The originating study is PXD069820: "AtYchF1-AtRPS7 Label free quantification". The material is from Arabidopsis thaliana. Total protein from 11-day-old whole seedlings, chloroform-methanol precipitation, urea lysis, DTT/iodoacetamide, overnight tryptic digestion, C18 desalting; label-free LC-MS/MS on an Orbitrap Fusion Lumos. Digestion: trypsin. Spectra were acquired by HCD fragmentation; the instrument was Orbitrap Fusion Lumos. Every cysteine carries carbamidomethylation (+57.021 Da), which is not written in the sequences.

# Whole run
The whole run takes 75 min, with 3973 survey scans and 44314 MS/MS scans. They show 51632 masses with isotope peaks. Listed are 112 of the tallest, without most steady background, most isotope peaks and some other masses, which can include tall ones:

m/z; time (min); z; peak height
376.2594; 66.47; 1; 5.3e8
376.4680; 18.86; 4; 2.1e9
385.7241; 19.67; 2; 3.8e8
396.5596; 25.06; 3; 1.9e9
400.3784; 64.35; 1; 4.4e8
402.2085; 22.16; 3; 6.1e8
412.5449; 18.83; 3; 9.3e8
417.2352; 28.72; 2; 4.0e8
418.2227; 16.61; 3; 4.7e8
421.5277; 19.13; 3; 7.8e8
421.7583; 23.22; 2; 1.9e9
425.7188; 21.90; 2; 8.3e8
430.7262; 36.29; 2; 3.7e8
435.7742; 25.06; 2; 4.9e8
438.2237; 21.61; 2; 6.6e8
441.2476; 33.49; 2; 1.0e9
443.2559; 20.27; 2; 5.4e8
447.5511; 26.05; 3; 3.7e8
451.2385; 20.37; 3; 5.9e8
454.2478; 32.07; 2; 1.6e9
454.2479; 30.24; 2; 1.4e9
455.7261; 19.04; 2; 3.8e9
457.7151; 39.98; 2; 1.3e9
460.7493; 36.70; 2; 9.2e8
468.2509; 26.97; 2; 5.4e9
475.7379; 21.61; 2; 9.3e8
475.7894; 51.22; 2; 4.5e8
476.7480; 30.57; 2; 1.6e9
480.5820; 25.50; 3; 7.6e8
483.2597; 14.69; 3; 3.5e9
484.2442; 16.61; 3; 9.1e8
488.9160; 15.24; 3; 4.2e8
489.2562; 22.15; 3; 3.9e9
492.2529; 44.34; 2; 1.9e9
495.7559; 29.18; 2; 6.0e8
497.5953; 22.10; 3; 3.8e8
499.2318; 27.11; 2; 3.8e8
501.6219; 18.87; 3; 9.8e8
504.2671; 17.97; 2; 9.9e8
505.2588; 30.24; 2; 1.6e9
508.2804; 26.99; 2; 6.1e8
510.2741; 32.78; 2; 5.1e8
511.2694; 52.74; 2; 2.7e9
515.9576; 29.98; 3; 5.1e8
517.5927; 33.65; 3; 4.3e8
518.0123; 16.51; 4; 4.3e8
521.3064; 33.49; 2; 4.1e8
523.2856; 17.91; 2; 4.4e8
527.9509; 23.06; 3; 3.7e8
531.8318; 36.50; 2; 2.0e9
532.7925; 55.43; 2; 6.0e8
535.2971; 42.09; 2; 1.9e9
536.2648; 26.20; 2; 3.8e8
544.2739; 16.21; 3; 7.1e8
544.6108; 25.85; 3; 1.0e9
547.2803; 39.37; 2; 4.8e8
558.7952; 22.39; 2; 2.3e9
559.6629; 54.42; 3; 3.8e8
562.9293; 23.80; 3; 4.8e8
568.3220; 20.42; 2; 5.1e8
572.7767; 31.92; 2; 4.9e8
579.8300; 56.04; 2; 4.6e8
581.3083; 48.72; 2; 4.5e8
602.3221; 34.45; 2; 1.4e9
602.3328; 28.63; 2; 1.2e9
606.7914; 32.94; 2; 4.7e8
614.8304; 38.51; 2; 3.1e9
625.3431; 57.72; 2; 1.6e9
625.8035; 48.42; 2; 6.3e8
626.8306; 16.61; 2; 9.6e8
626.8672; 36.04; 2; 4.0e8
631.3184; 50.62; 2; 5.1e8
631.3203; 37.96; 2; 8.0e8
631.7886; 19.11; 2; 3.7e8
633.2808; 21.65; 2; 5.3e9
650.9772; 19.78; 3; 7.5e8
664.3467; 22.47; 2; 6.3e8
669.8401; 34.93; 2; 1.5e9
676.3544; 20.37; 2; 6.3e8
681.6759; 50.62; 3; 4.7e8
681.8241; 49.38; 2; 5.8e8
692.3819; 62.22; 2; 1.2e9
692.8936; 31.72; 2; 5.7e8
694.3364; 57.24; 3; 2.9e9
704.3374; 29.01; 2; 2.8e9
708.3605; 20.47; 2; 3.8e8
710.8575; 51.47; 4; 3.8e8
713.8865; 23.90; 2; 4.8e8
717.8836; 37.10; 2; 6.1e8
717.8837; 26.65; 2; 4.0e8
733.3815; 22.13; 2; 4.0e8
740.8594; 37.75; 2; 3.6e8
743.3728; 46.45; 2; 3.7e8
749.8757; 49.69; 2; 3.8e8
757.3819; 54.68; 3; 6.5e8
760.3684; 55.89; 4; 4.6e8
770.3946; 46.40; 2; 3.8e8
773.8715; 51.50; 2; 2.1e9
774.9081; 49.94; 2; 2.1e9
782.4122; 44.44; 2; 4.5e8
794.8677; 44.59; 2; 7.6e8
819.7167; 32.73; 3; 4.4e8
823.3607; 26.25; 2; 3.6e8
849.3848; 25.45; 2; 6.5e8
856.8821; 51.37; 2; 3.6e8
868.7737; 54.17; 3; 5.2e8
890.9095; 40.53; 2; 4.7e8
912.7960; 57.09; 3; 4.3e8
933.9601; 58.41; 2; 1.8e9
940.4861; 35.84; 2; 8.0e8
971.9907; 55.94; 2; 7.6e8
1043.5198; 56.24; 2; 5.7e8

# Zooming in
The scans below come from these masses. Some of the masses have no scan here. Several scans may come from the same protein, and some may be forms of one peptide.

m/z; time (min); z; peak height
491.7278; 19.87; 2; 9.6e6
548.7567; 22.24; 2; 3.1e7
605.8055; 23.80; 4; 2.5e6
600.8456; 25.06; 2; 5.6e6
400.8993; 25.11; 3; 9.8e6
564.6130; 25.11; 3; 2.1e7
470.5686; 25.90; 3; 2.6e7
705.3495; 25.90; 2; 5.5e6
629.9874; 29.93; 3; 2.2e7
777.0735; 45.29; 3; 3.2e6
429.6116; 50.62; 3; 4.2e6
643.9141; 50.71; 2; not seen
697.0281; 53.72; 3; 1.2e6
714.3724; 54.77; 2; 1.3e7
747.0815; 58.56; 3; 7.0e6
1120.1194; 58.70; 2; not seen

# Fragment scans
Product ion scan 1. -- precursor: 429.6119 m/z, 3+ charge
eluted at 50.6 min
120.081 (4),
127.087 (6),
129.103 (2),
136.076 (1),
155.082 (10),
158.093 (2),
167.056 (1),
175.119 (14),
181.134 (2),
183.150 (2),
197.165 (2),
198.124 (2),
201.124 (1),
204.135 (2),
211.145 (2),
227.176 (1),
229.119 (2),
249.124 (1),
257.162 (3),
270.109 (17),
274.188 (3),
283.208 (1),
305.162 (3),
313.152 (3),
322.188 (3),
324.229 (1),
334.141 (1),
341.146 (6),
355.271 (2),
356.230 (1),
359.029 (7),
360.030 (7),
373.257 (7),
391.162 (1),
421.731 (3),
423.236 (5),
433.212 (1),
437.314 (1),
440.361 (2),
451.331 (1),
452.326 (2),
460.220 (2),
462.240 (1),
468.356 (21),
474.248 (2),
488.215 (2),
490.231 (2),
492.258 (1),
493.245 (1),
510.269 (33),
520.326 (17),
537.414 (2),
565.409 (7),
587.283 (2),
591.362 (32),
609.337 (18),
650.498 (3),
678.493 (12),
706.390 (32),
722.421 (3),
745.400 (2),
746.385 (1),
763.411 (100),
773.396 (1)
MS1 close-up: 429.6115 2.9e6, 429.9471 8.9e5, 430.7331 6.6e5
Possible sequences:
  KLLLPLVSTFR - 99%
From: Annexin D2 (ANN2, Q9XEE2)
Ions assigned:
175.119	y1
322.188	y2
423.236	y3
510.269	y4
609.337	y5
722.421	y6
355.271	b3
468.356	b4
565.409	b5
283.208	b5(2+)
678.493	b6
158.093	y1-17
305.162	y2-17
492.258	y4-18
493.245	y4-17
451.331	b4-17
440.361	a4
537.414	a5
650.498	a6
324.229	internal LLP
437.314	internal LLLP
120.081	immonium F

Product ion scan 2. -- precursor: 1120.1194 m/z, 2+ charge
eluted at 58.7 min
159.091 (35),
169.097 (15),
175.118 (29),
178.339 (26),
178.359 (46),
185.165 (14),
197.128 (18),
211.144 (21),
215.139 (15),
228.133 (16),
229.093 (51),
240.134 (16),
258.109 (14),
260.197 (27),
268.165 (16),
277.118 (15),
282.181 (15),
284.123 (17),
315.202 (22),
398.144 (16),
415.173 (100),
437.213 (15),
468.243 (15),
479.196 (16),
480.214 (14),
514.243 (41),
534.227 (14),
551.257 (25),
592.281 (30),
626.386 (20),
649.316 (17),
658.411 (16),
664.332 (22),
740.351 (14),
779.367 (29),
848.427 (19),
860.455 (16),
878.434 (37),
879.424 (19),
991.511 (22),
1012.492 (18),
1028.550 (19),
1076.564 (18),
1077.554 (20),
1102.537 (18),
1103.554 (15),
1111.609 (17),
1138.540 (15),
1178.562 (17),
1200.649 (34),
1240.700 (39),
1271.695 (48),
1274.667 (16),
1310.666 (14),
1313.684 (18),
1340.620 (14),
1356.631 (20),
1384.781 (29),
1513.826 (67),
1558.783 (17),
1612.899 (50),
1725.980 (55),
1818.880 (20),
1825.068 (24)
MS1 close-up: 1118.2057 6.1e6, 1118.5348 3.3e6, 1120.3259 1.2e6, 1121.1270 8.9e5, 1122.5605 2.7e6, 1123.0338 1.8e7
Possible sequences:
  NNWVLVEIACTRPALELIK - 90%
From: Annexin D2 (ANN2, Q9XEE2)
Ions assigned:
260.197	y2
1271.695	y11
1384.781	y12
1513.826	y13
1612.899	y14
1725.980	y15
1825.068	y16
229.093	b2
415.173	b3
514.243	b4
398.144	b3-17
860.455	b15-18(2+)
1111.609	parent-17(2+)
282.181	internal PAL
159.091	immonium W

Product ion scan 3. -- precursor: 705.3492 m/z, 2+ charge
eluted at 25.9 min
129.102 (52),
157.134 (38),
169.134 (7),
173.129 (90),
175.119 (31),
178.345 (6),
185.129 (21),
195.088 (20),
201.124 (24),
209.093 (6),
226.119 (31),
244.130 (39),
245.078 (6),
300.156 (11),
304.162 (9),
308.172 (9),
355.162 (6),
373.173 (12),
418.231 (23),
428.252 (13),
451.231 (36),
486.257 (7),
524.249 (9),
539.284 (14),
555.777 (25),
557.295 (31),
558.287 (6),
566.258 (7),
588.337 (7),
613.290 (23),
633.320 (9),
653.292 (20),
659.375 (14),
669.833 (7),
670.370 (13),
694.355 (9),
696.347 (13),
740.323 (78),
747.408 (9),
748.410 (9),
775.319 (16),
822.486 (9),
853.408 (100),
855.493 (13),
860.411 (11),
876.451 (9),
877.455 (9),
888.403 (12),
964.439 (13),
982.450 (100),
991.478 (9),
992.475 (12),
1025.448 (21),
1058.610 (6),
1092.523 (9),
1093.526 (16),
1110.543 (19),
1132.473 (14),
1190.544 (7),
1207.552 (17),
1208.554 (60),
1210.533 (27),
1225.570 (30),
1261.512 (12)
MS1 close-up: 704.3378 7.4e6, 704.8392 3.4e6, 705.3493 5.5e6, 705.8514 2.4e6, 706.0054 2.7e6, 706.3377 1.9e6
Possible sequences:
  ALDKELSSDFER - 99%
From: Annexin D2 (ANN2, Q9XEE2)
Ions assigned:
175.119	y1
304.162	y2
451.231	y3
566.258	y4
653.292	y5
740.323	y6
853.408	y7
982.450	y8
1110.543	y9
555.777	y9(2+)
1225.570	y10
613.290	y10(2+)
669.833	y11(2+)
185.129	b2
300.156	b3
428.252	b4
557.295	b5
964.439	y8-18
1093.526	y9-17
1207.552	y10-18
1208.554	y10-17
539.284	b5-18
157.134	a2
696.347	parent-18(2+)
173.129	internal LS-28
201.124	internal LS
244.130	internal DK
355.162	internal DKE-18
373.173	internal DKE
486.257	internal LDKE
Probably co-isolated: RGTNECGIEDEPVAGLPSSK, charge 3, m/z 706.01; its peaks: y4 418.231, y6 588.337, y7 659.375, b7 775.319, y9 855.493, b8 888.403, b10 1132.473, b11 1261.512

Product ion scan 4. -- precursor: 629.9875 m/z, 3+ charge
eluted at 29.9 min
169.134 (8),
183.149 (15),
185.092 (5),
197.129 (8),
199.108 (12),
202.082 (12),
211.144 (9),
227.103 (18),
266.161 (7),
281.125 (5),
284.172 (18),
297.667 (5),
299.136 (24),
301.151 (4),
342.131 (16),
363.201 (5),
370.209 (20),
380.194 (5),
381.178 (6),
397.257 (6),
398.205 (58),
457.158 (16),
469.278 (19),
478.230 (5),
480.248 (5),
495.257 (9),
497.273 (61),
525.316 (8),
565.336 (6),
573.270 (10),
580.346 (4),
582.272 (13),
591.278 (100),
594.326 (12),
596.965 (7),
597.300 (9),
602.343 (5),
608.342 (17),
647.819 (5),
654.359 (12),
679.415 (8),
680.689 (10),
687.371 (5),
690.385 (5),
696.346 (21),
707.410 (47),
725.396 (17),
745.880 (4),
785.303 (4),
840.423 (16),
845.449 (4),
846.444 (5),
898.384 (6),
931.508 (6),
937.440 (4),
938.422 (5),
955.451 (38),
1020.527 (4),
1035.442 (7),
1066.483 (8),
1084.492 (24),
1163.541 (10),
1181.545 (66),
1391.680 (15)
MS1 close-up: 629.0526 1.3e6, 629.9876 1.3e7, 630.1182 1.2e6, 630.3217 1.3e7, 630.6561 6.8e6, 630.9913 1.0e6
Possible sequences:
  VPSNVPLPEDDAEQLHK - 95%
From: Annexin D2 (ANN2, Q9XEE2)
Ions assigned:
284.172	y2
397.257	y3
525.316	y4
654.359	y5
725.396	y6
363.201	y6(2+)
840.423	y7
955.451	y8
478.230	y8(2+)
1084.492	y9
1181.545	y10
591.278	y10(2+)
647.819	y11(2+)
1391.680	y12
696.346	y12(2+)
745.880	y13(2+)
596.965	y16(3+)
197.129	b2
398.205	b4
497.273	b5
594.326	b6
707.410	b7
266.161	y2-18
937.440	y8-18
938.422	y8-17
1066.483	y9-18
582.272	y10-18(2+)
380.194	b4-18
381.178	b4-17
480.248	b5-17
690.385	b7-17
169.134	a2
370.209	a4
469.278	a5
679.415	a7
183.149	internal PL-28
185.092	internal PS
199.108	internal PE-28
202.082	internal SN
211.144	internal PL
227.103	internal PE
281.125	internal PSN-18
299.136	internal PSN
301.151	internal SNV
342.131	internal PED
457.158	internal PEDD
495.257	internal PSNVP
608.342	internal PSNVPL
597.300	y16(3+) isotope

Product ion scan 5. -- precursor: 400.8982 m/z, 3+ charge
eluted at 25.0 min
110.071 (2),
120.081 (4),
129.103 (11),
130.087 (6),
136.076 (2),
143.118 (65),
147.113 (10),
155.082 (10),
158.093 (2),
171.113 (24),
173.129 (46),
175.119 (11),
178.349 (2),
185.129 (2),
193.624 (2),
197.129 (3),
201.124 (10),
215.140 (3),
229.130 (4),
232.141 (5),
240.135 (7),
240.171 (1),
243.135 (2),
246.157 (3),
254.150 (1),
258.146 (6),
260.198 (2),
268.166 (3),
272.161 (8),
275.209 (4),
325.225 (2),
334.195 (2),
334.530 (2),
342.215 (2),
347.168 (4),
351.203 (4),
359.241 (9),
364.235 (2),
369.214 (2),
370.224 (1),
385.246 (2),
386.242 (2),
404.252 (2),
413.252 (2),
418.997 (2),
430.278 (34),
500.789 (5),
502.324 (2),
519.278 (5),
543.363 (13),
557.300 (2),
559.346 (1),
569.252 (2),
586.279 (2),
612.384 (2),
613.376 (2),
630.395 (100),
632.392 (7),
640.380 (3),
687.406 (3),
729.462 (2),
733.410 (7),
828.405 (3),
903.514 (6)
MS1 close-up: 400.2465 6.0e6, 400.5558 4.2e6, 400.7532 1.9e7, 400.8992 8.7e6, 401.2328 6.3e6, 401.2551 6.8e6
Possible sequences:
  SLPGITIDEKK - 90%
From: Dihydrolipoyl dehydrogenase 1, mitochondrial (LPD1, Q9M5K3) (or a close relative)
Ions assigned:
147.113	y1
275.209	y2
404.252	y3
519.278	y4
733.410	y6
903.514	y8
500.789	y9(2+)
334.195	y9(3+)
201.124	b2
129.103	y1-18
130.087	y1-17
386.242	y3-18
193.624	y3-18(2+)
173.129	a2
254.150	internal GIT-18
268.166	internal LPG
272.161	internal GIT
369.214	internal PGIT
385.246	internal GITI
334.530	y9(3+) isotope

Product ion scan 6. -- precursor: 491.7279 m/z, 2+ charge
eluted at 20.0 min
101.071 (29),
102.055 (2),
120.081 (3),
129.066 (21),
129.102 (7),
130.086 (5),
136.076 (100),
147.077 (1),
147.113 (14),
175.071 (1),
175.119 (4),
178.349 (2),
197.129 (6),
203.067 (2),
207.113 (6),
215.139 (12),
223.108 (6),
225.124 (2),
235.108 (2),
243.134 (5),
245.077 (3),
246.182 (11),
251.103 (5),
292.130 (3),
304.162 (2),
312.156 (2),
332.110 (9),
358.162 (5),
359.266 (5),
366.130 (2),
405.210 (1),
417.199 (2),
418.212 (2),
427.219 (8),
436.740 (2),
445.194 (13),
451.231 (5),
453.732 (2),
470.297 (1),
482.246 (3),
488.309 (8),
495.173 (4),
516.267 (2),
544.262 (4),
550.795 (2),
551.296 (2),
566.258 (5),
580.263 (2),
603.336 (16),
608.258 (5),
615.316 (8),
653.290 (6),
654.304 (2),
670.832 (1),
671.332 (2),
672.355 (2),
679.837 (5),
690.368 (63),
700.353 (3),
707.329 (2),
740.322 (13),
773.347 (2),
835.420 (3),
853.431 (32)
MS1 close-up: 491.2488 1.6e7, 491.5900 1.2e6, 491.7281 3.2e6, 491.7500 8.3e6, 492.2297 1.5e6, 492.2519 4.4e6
Relative to scan 3, this peptide measures about 427.24 Da lighter. The peaks in common include scan 3's y1, y2, y3, y4, y5 and y6.
Possible sequences:
  ELSSDFER - 90%
From: Annexin D2 (ANN2, Q9XEE2)
Ions assigned:
175.119	y1
304.162	y2
451.231	y3
566.258	y4
653.290	y5
740.322	y6
243.134	b2
417.199	b4
225.124	b2-18
312.156	b3-18
102.055	a1
215.139	a2
120.081	immonium F

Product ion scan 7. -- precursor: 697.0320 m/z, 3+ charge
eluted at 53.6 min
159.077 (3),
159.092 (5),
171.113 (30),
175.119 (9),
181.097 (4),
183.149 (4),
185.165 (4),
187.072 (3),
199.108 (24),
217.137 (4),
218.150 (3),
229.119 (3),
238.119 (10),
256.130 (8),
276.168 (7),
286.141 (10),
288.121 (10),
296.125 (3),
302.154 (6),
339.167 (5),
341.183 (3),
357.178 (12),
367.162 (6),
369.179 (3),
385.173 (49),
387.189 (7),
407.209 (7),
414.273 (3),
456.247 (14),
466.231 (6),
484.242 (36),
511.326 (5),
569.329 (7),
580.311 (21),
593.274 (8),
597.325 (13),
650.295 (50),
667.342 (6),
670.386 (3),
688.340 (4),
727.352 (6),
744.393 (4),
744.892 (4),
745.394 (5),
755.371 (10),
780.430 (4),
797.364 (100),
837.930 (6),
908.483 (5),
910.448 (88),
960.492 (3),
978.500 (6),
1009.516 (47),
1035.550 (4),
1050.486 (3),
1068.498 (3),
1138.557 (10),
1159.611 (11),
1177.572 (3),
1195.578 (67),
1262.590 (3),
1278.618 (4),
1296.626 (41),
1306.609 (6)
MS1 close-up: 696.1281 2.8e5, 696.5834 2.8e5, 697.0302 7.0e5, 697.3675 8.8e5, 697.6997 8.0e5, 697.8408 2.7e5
Possible sequences:
  AVMLWTLDPPERDAYLAK - 90%
From: Annexin D2 (ANN2, Q9XEE2)
Ions assigned:
218.150	y2
1159.611	y10
580.311	y10(2+)
744.892	y13(2+)
837.930	y14(2+)
1009.516	y17(2+)
171.113	b2
302.154	b3
159.092	immonium W
745.394	y13(2+) isotope

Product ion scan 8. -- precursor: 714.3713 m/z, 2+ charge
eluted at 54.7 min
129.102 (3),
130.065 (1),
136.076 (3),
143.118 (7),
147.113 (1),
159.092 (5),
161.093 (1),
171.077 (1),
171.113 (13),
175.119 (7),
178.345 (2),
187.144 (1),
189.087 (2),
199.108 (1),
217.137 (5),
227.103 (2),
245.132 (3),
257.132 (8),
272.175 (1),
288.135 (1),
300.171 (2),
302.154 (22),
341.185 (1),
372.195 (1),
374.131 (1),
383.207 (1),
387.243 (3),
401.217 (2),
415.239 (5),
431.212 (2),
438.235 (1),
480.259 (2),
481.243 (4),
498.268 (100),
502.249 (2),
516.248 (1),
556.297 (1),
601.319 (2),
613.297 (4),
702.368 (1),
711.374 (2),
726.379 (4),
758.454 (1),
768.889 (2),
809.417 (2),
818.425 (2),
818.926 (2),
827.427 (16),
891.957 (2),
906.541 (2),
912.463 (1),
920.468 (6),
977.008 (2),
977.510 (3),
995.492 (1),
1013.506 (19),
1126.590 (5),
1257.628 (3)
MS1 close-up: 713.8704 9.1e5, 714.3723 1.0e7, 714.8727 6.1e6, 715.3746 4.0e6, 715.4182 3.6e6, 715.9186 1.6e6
Relative to scan 7, the neutral mass is about 661.35 Da lighter. Recurring here: that scan's b2 and b3. Moved by the same mass: scan 7's y10 to 498.268 (y4 here).
Possible sequences:
  AVMLWTLDPPER - 99%
From: Annexin D2 (ANN2, Q9XEE2)
Ions assigned:
175.119	y1
401.217	y3
498.268	y4
613.297	y5
726.379	y6
827.427	y7
1013.506	y8
1126.590	y9
1257.628	y10
171.113	b2
302.154	b3
415.239	b4
601.319	b5
702.368	b6
383.207	y3-18
480.259	y4-18
481.243	y4-17
809.417	y7-18
995.492	y8-18
912.463	b8-18
143.118	a2
387.243	a4
199.108	internal PE-28
217.137	internal ML-28
227.103	internal PE
245.132	internal ML
272.175	internal LW-28
288.135	internal WT
300.171	internal LW
431.212	internal MLW
516.248	internal WTLD
159.092	immonium W

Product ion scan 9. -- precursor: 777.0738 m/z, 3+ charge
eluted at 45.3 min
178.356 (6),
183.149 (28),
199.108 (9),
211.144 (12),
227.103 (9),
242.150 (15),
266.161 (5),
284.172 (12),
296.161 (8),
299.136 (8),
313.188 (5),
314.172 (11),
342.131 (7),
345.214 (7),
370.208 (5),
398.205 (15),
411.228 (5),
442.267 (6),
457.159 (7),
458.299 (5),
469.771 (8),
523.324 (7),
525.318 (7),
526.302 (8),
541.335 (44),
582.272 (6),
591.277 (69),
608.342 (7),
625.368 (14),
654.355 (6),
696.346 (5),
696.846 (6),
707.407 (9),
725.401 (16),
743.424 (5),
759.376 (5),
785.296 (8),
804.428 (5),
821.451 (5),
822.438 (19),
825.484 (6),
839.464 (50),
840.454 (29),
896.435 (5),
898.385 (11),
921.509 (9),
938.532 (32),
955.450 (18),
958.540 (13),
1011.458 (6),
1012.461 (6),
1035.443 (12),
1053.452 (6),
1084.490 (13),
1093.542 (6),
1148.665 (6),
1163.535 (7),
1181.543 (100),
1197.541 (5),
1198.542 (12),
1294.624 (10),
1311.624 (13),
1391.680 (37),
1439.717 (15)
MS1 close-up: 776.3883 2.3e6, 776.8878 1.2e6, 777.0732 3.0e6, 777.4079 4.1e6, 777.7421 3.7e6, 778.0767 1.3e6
Against scan 4, this peptide measures about 441.26 Da heavier. Shared peaks include scan 4's y5, y6, y8, y9, y10, y10(2+), y12 and y12(2+). Moved by the same mass: scan 4's b4 to 839.464 (b8 here), b5 to 938.532 (b9 here), b7 to 1148.665 (b11 here).
Possible sequences:
  (ac)-ASLKVPSNVPLPEDDAEQLHK - 99%
From: Annexin D2 (ANN2, Q9XEE2)
Ions assigned:
284.172	y2
525.318	y4
654.355	y5
725.401	y6
955.450	y8
1084.490	y9
1181.543	y10
591.277	y10(2+)
1294.624	y11
1391.680	y12
696.346	y12(2+)
314.172	b3
442.267	b4
541.335	b5
839.464	b8
938.532	b9
469.771	b9(2+)
1148.665	b11
266.161	y2-18
1163.535	y10-18
582.272	y10-18(2+)
296.161	b3-18
523.324	b5-18
707.407	b7-18
821.451	b8-18
822.438	b8-17
411.228	b8-18(2+)
921.509	b9-17
183.149	internal PL-28
199.108	internal PE-28
211.144	internal PL
227.103	internal PE
242.150	internal QL
299.136	internal PSN
342.131	internal PED
398.205	internal VPSN
457.159	internal PEDD
608.342	internal PSNVPL
696.846	y12(2+) isotope

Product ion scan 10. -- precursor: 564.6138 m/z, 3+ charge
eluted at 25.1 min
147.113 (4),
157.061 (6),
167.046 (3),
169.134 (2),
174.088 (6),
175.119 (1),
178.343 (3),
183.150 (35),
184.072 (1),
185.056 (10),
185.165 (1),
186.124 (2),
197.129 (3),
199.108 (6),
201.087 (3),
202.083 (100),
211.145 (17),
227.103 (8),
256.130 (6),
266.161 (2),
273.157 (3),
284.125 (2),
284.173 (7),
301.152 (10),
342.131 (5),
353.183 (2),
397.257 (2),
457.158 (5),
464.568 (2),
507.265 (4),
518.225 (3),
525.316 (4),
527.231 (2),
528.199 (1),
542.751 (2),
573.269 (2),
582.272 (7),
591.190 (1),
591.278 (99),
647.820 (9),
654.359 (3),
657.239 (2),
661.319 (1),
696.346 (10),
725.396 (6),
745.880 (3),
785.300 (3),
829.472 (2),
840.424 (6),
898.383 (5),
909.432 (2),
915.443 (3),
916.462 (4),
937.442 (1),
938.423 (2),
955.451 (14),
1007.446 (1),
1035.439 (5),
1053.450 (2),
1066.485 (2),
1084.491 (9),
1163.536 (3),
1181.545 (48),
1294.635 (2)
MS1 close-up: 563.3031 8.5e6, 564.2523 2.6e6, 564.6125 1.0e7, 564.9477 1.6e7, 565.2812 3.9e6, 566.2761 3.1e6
Against scan 4, this peptide measures about 196.12 Da lighter. Recurring here: scan 4's y7, y8, y9, y10, y10(2+), y11(2+), y12(2+) and y13(2+). Moved by the same mass: scan 4's b4 to 202.083 (b2 here), b5 to 301.152 (b3 here).
Possible sequences:
  SNVPLPEDDAEQLHK - 99%
From: Annexin D2 (ANN2, Q9XEE2)
Ions assigned:
147.113	y1
284.173	y2
397.257	y3
525.316	y4
654.359	y5
725.396	y6
840.424	y7
955.451	y8
1084.491	y9
542.751	y9(2+)
1181.545	y10
591.278	y10(2+)
1294.635	y11
647.820	y11(2+)
696.346	y12(2+)
464.568	y12(3+)
745.880	y13(2+)
202.083	b2
301.152	b3
266.161	y2-18
937.442	y8-18
938.423	y8-17
1066.485	y9-18
1163.536	y10-18
582.272	y10-18(2+)
184.072	b2-18
185.056	b2-17
284.125	b3-17
174.088	a2
273.157	a3
169.134	internal VP-28
183.150	internal PL-28
197.129	internal VP
199.108	internal PE-28
201.087	internal AE
211.145	internal PL
227.103	internal PE
342.131	internal PED
457.158	internal PEDD
528.199	internal PEDDA
657.239	internal PEDDAE

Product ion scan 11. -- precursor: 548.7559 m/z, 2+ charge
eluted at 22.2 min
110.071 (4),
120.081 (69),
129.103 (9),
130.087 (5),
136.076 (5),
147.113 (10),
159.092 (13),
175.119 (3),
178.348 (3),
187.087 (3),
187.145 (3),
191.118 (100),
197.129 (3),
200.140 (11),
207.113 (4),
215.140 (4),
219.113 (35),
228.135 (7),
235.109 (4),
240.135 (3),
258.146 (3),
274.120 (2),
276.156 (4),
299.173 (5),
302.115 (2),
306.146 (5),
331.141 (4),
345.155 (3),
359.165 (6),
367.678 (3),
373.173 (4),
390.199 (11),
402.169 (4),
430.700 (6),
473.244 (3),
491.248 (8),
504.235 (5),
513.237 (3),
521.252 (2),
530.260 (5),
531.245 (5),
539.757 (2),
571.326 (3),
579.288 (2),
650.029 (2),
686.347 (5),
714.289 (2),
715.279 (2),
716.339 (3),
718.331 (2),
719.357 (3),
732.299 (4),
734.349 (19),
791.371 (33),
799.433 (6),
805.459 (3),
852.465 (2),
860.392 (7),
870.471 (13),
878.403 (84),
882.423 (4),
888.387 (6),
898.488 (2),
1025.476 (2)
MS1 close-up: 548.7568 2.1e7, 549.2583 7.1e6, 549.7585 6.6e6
Possible sequences:
  AFSGWGTNEK - 99%
From: Annexin D2 (ANN2, Q9XEE2)
Ions assigned:
147.113	y1
276.156	y2
390.199	y3
491.248	y4
734.349	y6
367.678	y6(2+)
791.371	y7
878.403	y8
1025.476	y9
513.237	y9(2+)
219.113	b2
306.146	b3
129.103	y1-18
130.087	y1-17
258.146	y2-18
373.173	y3-17
530.260	y5-18
716.339	y6-18
359.165	y6-17(2+)
860.392	y8-18
430.700	y8-18(2+)
504.235	y9-18(2+)
345.155	b4-18
191.118	a2
539.757	parent-18(2+)
207.113	internal FS-28
235.109	internal FS
331.141	internal SGW
120.081	immonium F
159.092	immonium W

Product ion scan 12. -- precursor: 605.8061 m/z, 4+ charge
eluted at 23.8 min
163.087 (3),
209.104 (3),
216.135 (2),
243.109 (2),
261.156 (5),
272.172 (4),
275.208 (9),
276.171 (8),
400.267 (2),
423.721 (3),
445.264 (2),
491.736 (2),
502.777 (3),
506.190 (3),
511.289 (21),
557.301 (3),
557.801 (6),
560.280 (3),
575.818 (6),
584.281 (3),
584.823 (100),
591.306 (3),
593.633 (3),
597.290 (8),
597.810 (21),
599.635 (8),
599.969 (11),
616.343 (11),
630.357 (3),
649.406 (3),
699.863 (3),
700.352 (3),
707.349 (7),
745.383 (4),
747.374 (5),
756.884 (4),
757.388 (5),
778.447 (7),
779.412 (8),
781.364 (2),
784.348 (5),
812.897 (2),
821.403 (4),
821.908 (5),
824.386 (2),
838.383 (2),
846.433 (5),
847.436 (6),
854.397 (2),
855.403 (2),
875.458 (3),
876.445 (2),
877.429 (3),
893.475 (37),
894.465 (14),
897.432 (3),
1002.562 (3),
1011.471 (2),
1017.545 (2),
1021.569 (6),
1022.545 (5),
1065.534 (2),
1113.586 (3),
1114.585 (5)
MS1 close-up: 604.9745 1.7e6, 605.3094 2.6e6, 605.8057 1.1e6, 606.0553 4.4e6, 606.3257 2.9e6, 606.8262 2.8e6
Possible sequences:
  SKAQLGATLNHYNNEYGNAINK - 90%
From: Annexin D2 (ANN2, Q9XEE2)
Ions assigned:
261.156	y2
616.343	y6
779.412	y7
216.135	b2
699.863	b13(2+)
756.884	b14(2+)
821.403	b15(2+)
511.289	b5-17
812.897	b15-17(2+)
757.388	b14(2+) isotope
821.908	b15(2+) isotope

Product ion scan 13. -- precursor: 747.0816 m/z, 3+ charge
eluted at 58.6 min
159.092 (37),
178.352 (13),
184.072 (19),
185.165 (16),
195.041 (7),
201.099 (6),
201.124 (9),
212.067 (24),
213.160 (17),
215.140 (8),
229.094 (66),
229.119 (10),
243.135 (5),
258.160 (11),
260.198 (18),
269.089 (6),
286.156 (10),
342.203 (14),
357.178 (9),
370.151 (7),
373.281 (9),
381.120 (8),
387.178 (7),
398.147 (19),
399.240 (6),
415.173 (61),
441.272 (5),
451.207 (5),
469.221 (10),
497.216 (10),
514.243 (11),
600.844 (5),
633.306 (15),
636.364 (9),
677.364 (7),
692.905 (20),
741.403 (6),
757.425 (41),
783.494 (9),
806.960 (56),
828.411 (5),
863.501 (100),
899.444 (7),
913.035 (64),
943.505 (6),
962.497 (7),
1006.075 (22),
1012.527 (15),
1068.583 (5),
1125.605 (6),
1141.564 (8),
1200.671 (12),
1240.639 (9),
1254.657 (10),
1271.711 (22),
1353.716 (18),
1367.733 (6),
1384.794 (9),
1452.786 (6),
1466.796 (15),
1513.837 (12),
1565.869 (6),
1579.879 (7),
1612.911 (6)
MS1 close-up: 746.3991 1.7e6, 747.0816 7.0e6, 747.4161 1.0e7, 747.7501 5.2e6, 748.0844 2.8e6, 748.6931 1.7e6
Same neutral mass as scan 2, in a different charge state and at about the same time. Shared peaks include that scan's b2, b3, b4, y2, y11, y12, y13 and y14.
Possible sequences:
  NNWVLVEIACTRPALELIK - 99%
From: Annexin D2 (ANN2, Q9XEE2)
Ions assigned:
260.198	y2
373.281	y3
783.494	y7
1200.671	y10
600.844	y10(2+)
1271.711	y11
636.364	y11(2+)
1384.794	y12
692.905	y12(2+)
1513.837	y13
757.425	y13(2+)
1612.911	y14
806.960	y14(2+)
863.501	y15(2+)
913.035	y16(2+)
1006.075	y17(2+)
229.094	b2
415.173	b3
514.243	b4
212.067	b2-17
398.147	b3-17
497.216	b4-17
201.099	a2
387.178	a3
741.403	parent-17(3+)
185.165	internal VL-28
201.124	internal VE-28
213.160	internal VL
215.140	internal EI-28
229.119	internal VE
243.135	internal EI
258.160	internal WV-28
286.156	internal WV
342.203	internal LVE
399.240	internal WVL
441.272	internal VLVE
159.092	immonium W

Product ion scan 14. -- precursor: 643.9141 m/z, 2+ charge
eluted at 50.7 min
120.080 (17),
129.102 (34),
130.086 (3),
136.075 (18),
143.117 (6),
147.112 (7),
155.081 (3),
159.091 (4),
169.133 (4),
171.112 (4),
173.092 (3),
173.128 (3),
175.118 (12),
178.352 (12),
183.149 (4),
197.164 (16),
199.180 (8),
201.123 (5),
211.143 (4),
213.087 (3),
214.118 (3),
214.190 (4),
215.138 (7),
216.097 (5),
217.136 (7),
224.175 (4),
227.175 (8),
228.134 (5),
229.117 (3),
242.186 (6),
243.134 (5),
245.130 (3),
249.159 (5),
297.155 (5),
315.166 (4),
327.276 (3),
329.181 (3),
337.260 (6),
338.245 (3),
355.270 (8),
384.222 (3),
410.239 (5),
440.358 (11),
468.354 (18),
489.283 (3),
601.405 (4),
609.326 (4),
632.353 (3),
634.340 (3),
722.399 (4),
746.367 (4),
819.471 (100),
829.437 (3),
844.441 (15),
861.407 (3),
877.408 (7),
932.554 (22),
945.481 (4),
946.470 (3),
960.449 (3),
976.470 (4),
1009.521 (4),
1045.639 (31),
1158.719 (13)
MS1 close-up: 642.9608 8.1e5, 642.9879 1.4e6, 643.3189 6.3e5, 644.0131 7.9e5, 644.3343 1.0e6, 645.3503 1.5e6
The same neutral mass as scan 1, in a different charge state and at about the same time. Shared peaks include that scan's b3, b4 and y1.
Possible sequences:
  KLLLPLVSTFR - 99%
From: Annexin D2 (ANN2, Q9XEE2)
Ions assigned:
175.118	y1
819.471	y7
410.239	y7(2+)
932.554	y8
1045.639	y9
1158.719	y10
242.186	b2
355.270	b3
468.354	b4
224.175	b2-18
337.260	b3-18
338.245	b3-17
214.190	a2
327.276	a3
440.358	a4
183.149	internal LP-28
199.180	internal LL-28
211.143	internal LP
227.175	internal LL
120.080	immonium F

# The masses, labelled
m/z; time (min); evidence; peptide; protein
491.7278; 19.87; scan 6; ELSSDFER; ANN2
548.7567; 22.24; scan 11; AFSGWGTNEK; ANN2
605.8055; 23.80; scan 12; SKAQLGATLNHYNNEYGNAINK; ANN2
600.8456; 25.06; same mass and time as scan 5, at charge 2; SLPGITIDEKK; LPD1 (or a close relative)
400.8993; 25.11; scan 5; SLPGITIDEKK; LPD1 (or a close relative)
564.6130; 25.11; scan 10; SNVPLPEDDAEQLHK; ANN2
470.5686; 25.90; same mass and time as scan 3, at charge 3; ALDKELSSDFER; ANN2
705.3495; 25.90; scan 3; ALDKELSSDFER; ANN2
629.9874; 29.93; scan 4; VPSNVPLPEDDAEQLHK; ANN2
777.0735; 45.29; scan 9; (ac)-ASLKVPSNVPLPEDDAEQLHK; ANN2
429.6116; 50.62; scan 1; KLLLPLVSTFR; ANN2
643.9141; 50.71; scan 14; KLLLPLVSTFR; ANN2
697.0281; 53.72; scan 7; AVMLWTLDPPERDAYLAK; ANN2
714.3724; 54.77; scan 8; AVMLWTLDPPER; ANN2
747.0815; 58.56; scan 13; NNWVLVEIACTRPALELIK; ANN2
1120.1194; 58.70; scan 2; NNWVLVEIACTRPALELIK; ANN2

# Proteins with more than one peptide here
- Scans 1, 2, 3, 4, 6, 7, 8, 9, 10, 11, 12, 13 and 14: 11 peptides of Annexin D2 (ANN2, Q9XEE2). These scans cover residues 2-32, 64-93, 102-120, 147-157 and 197-218 of its 317 residues.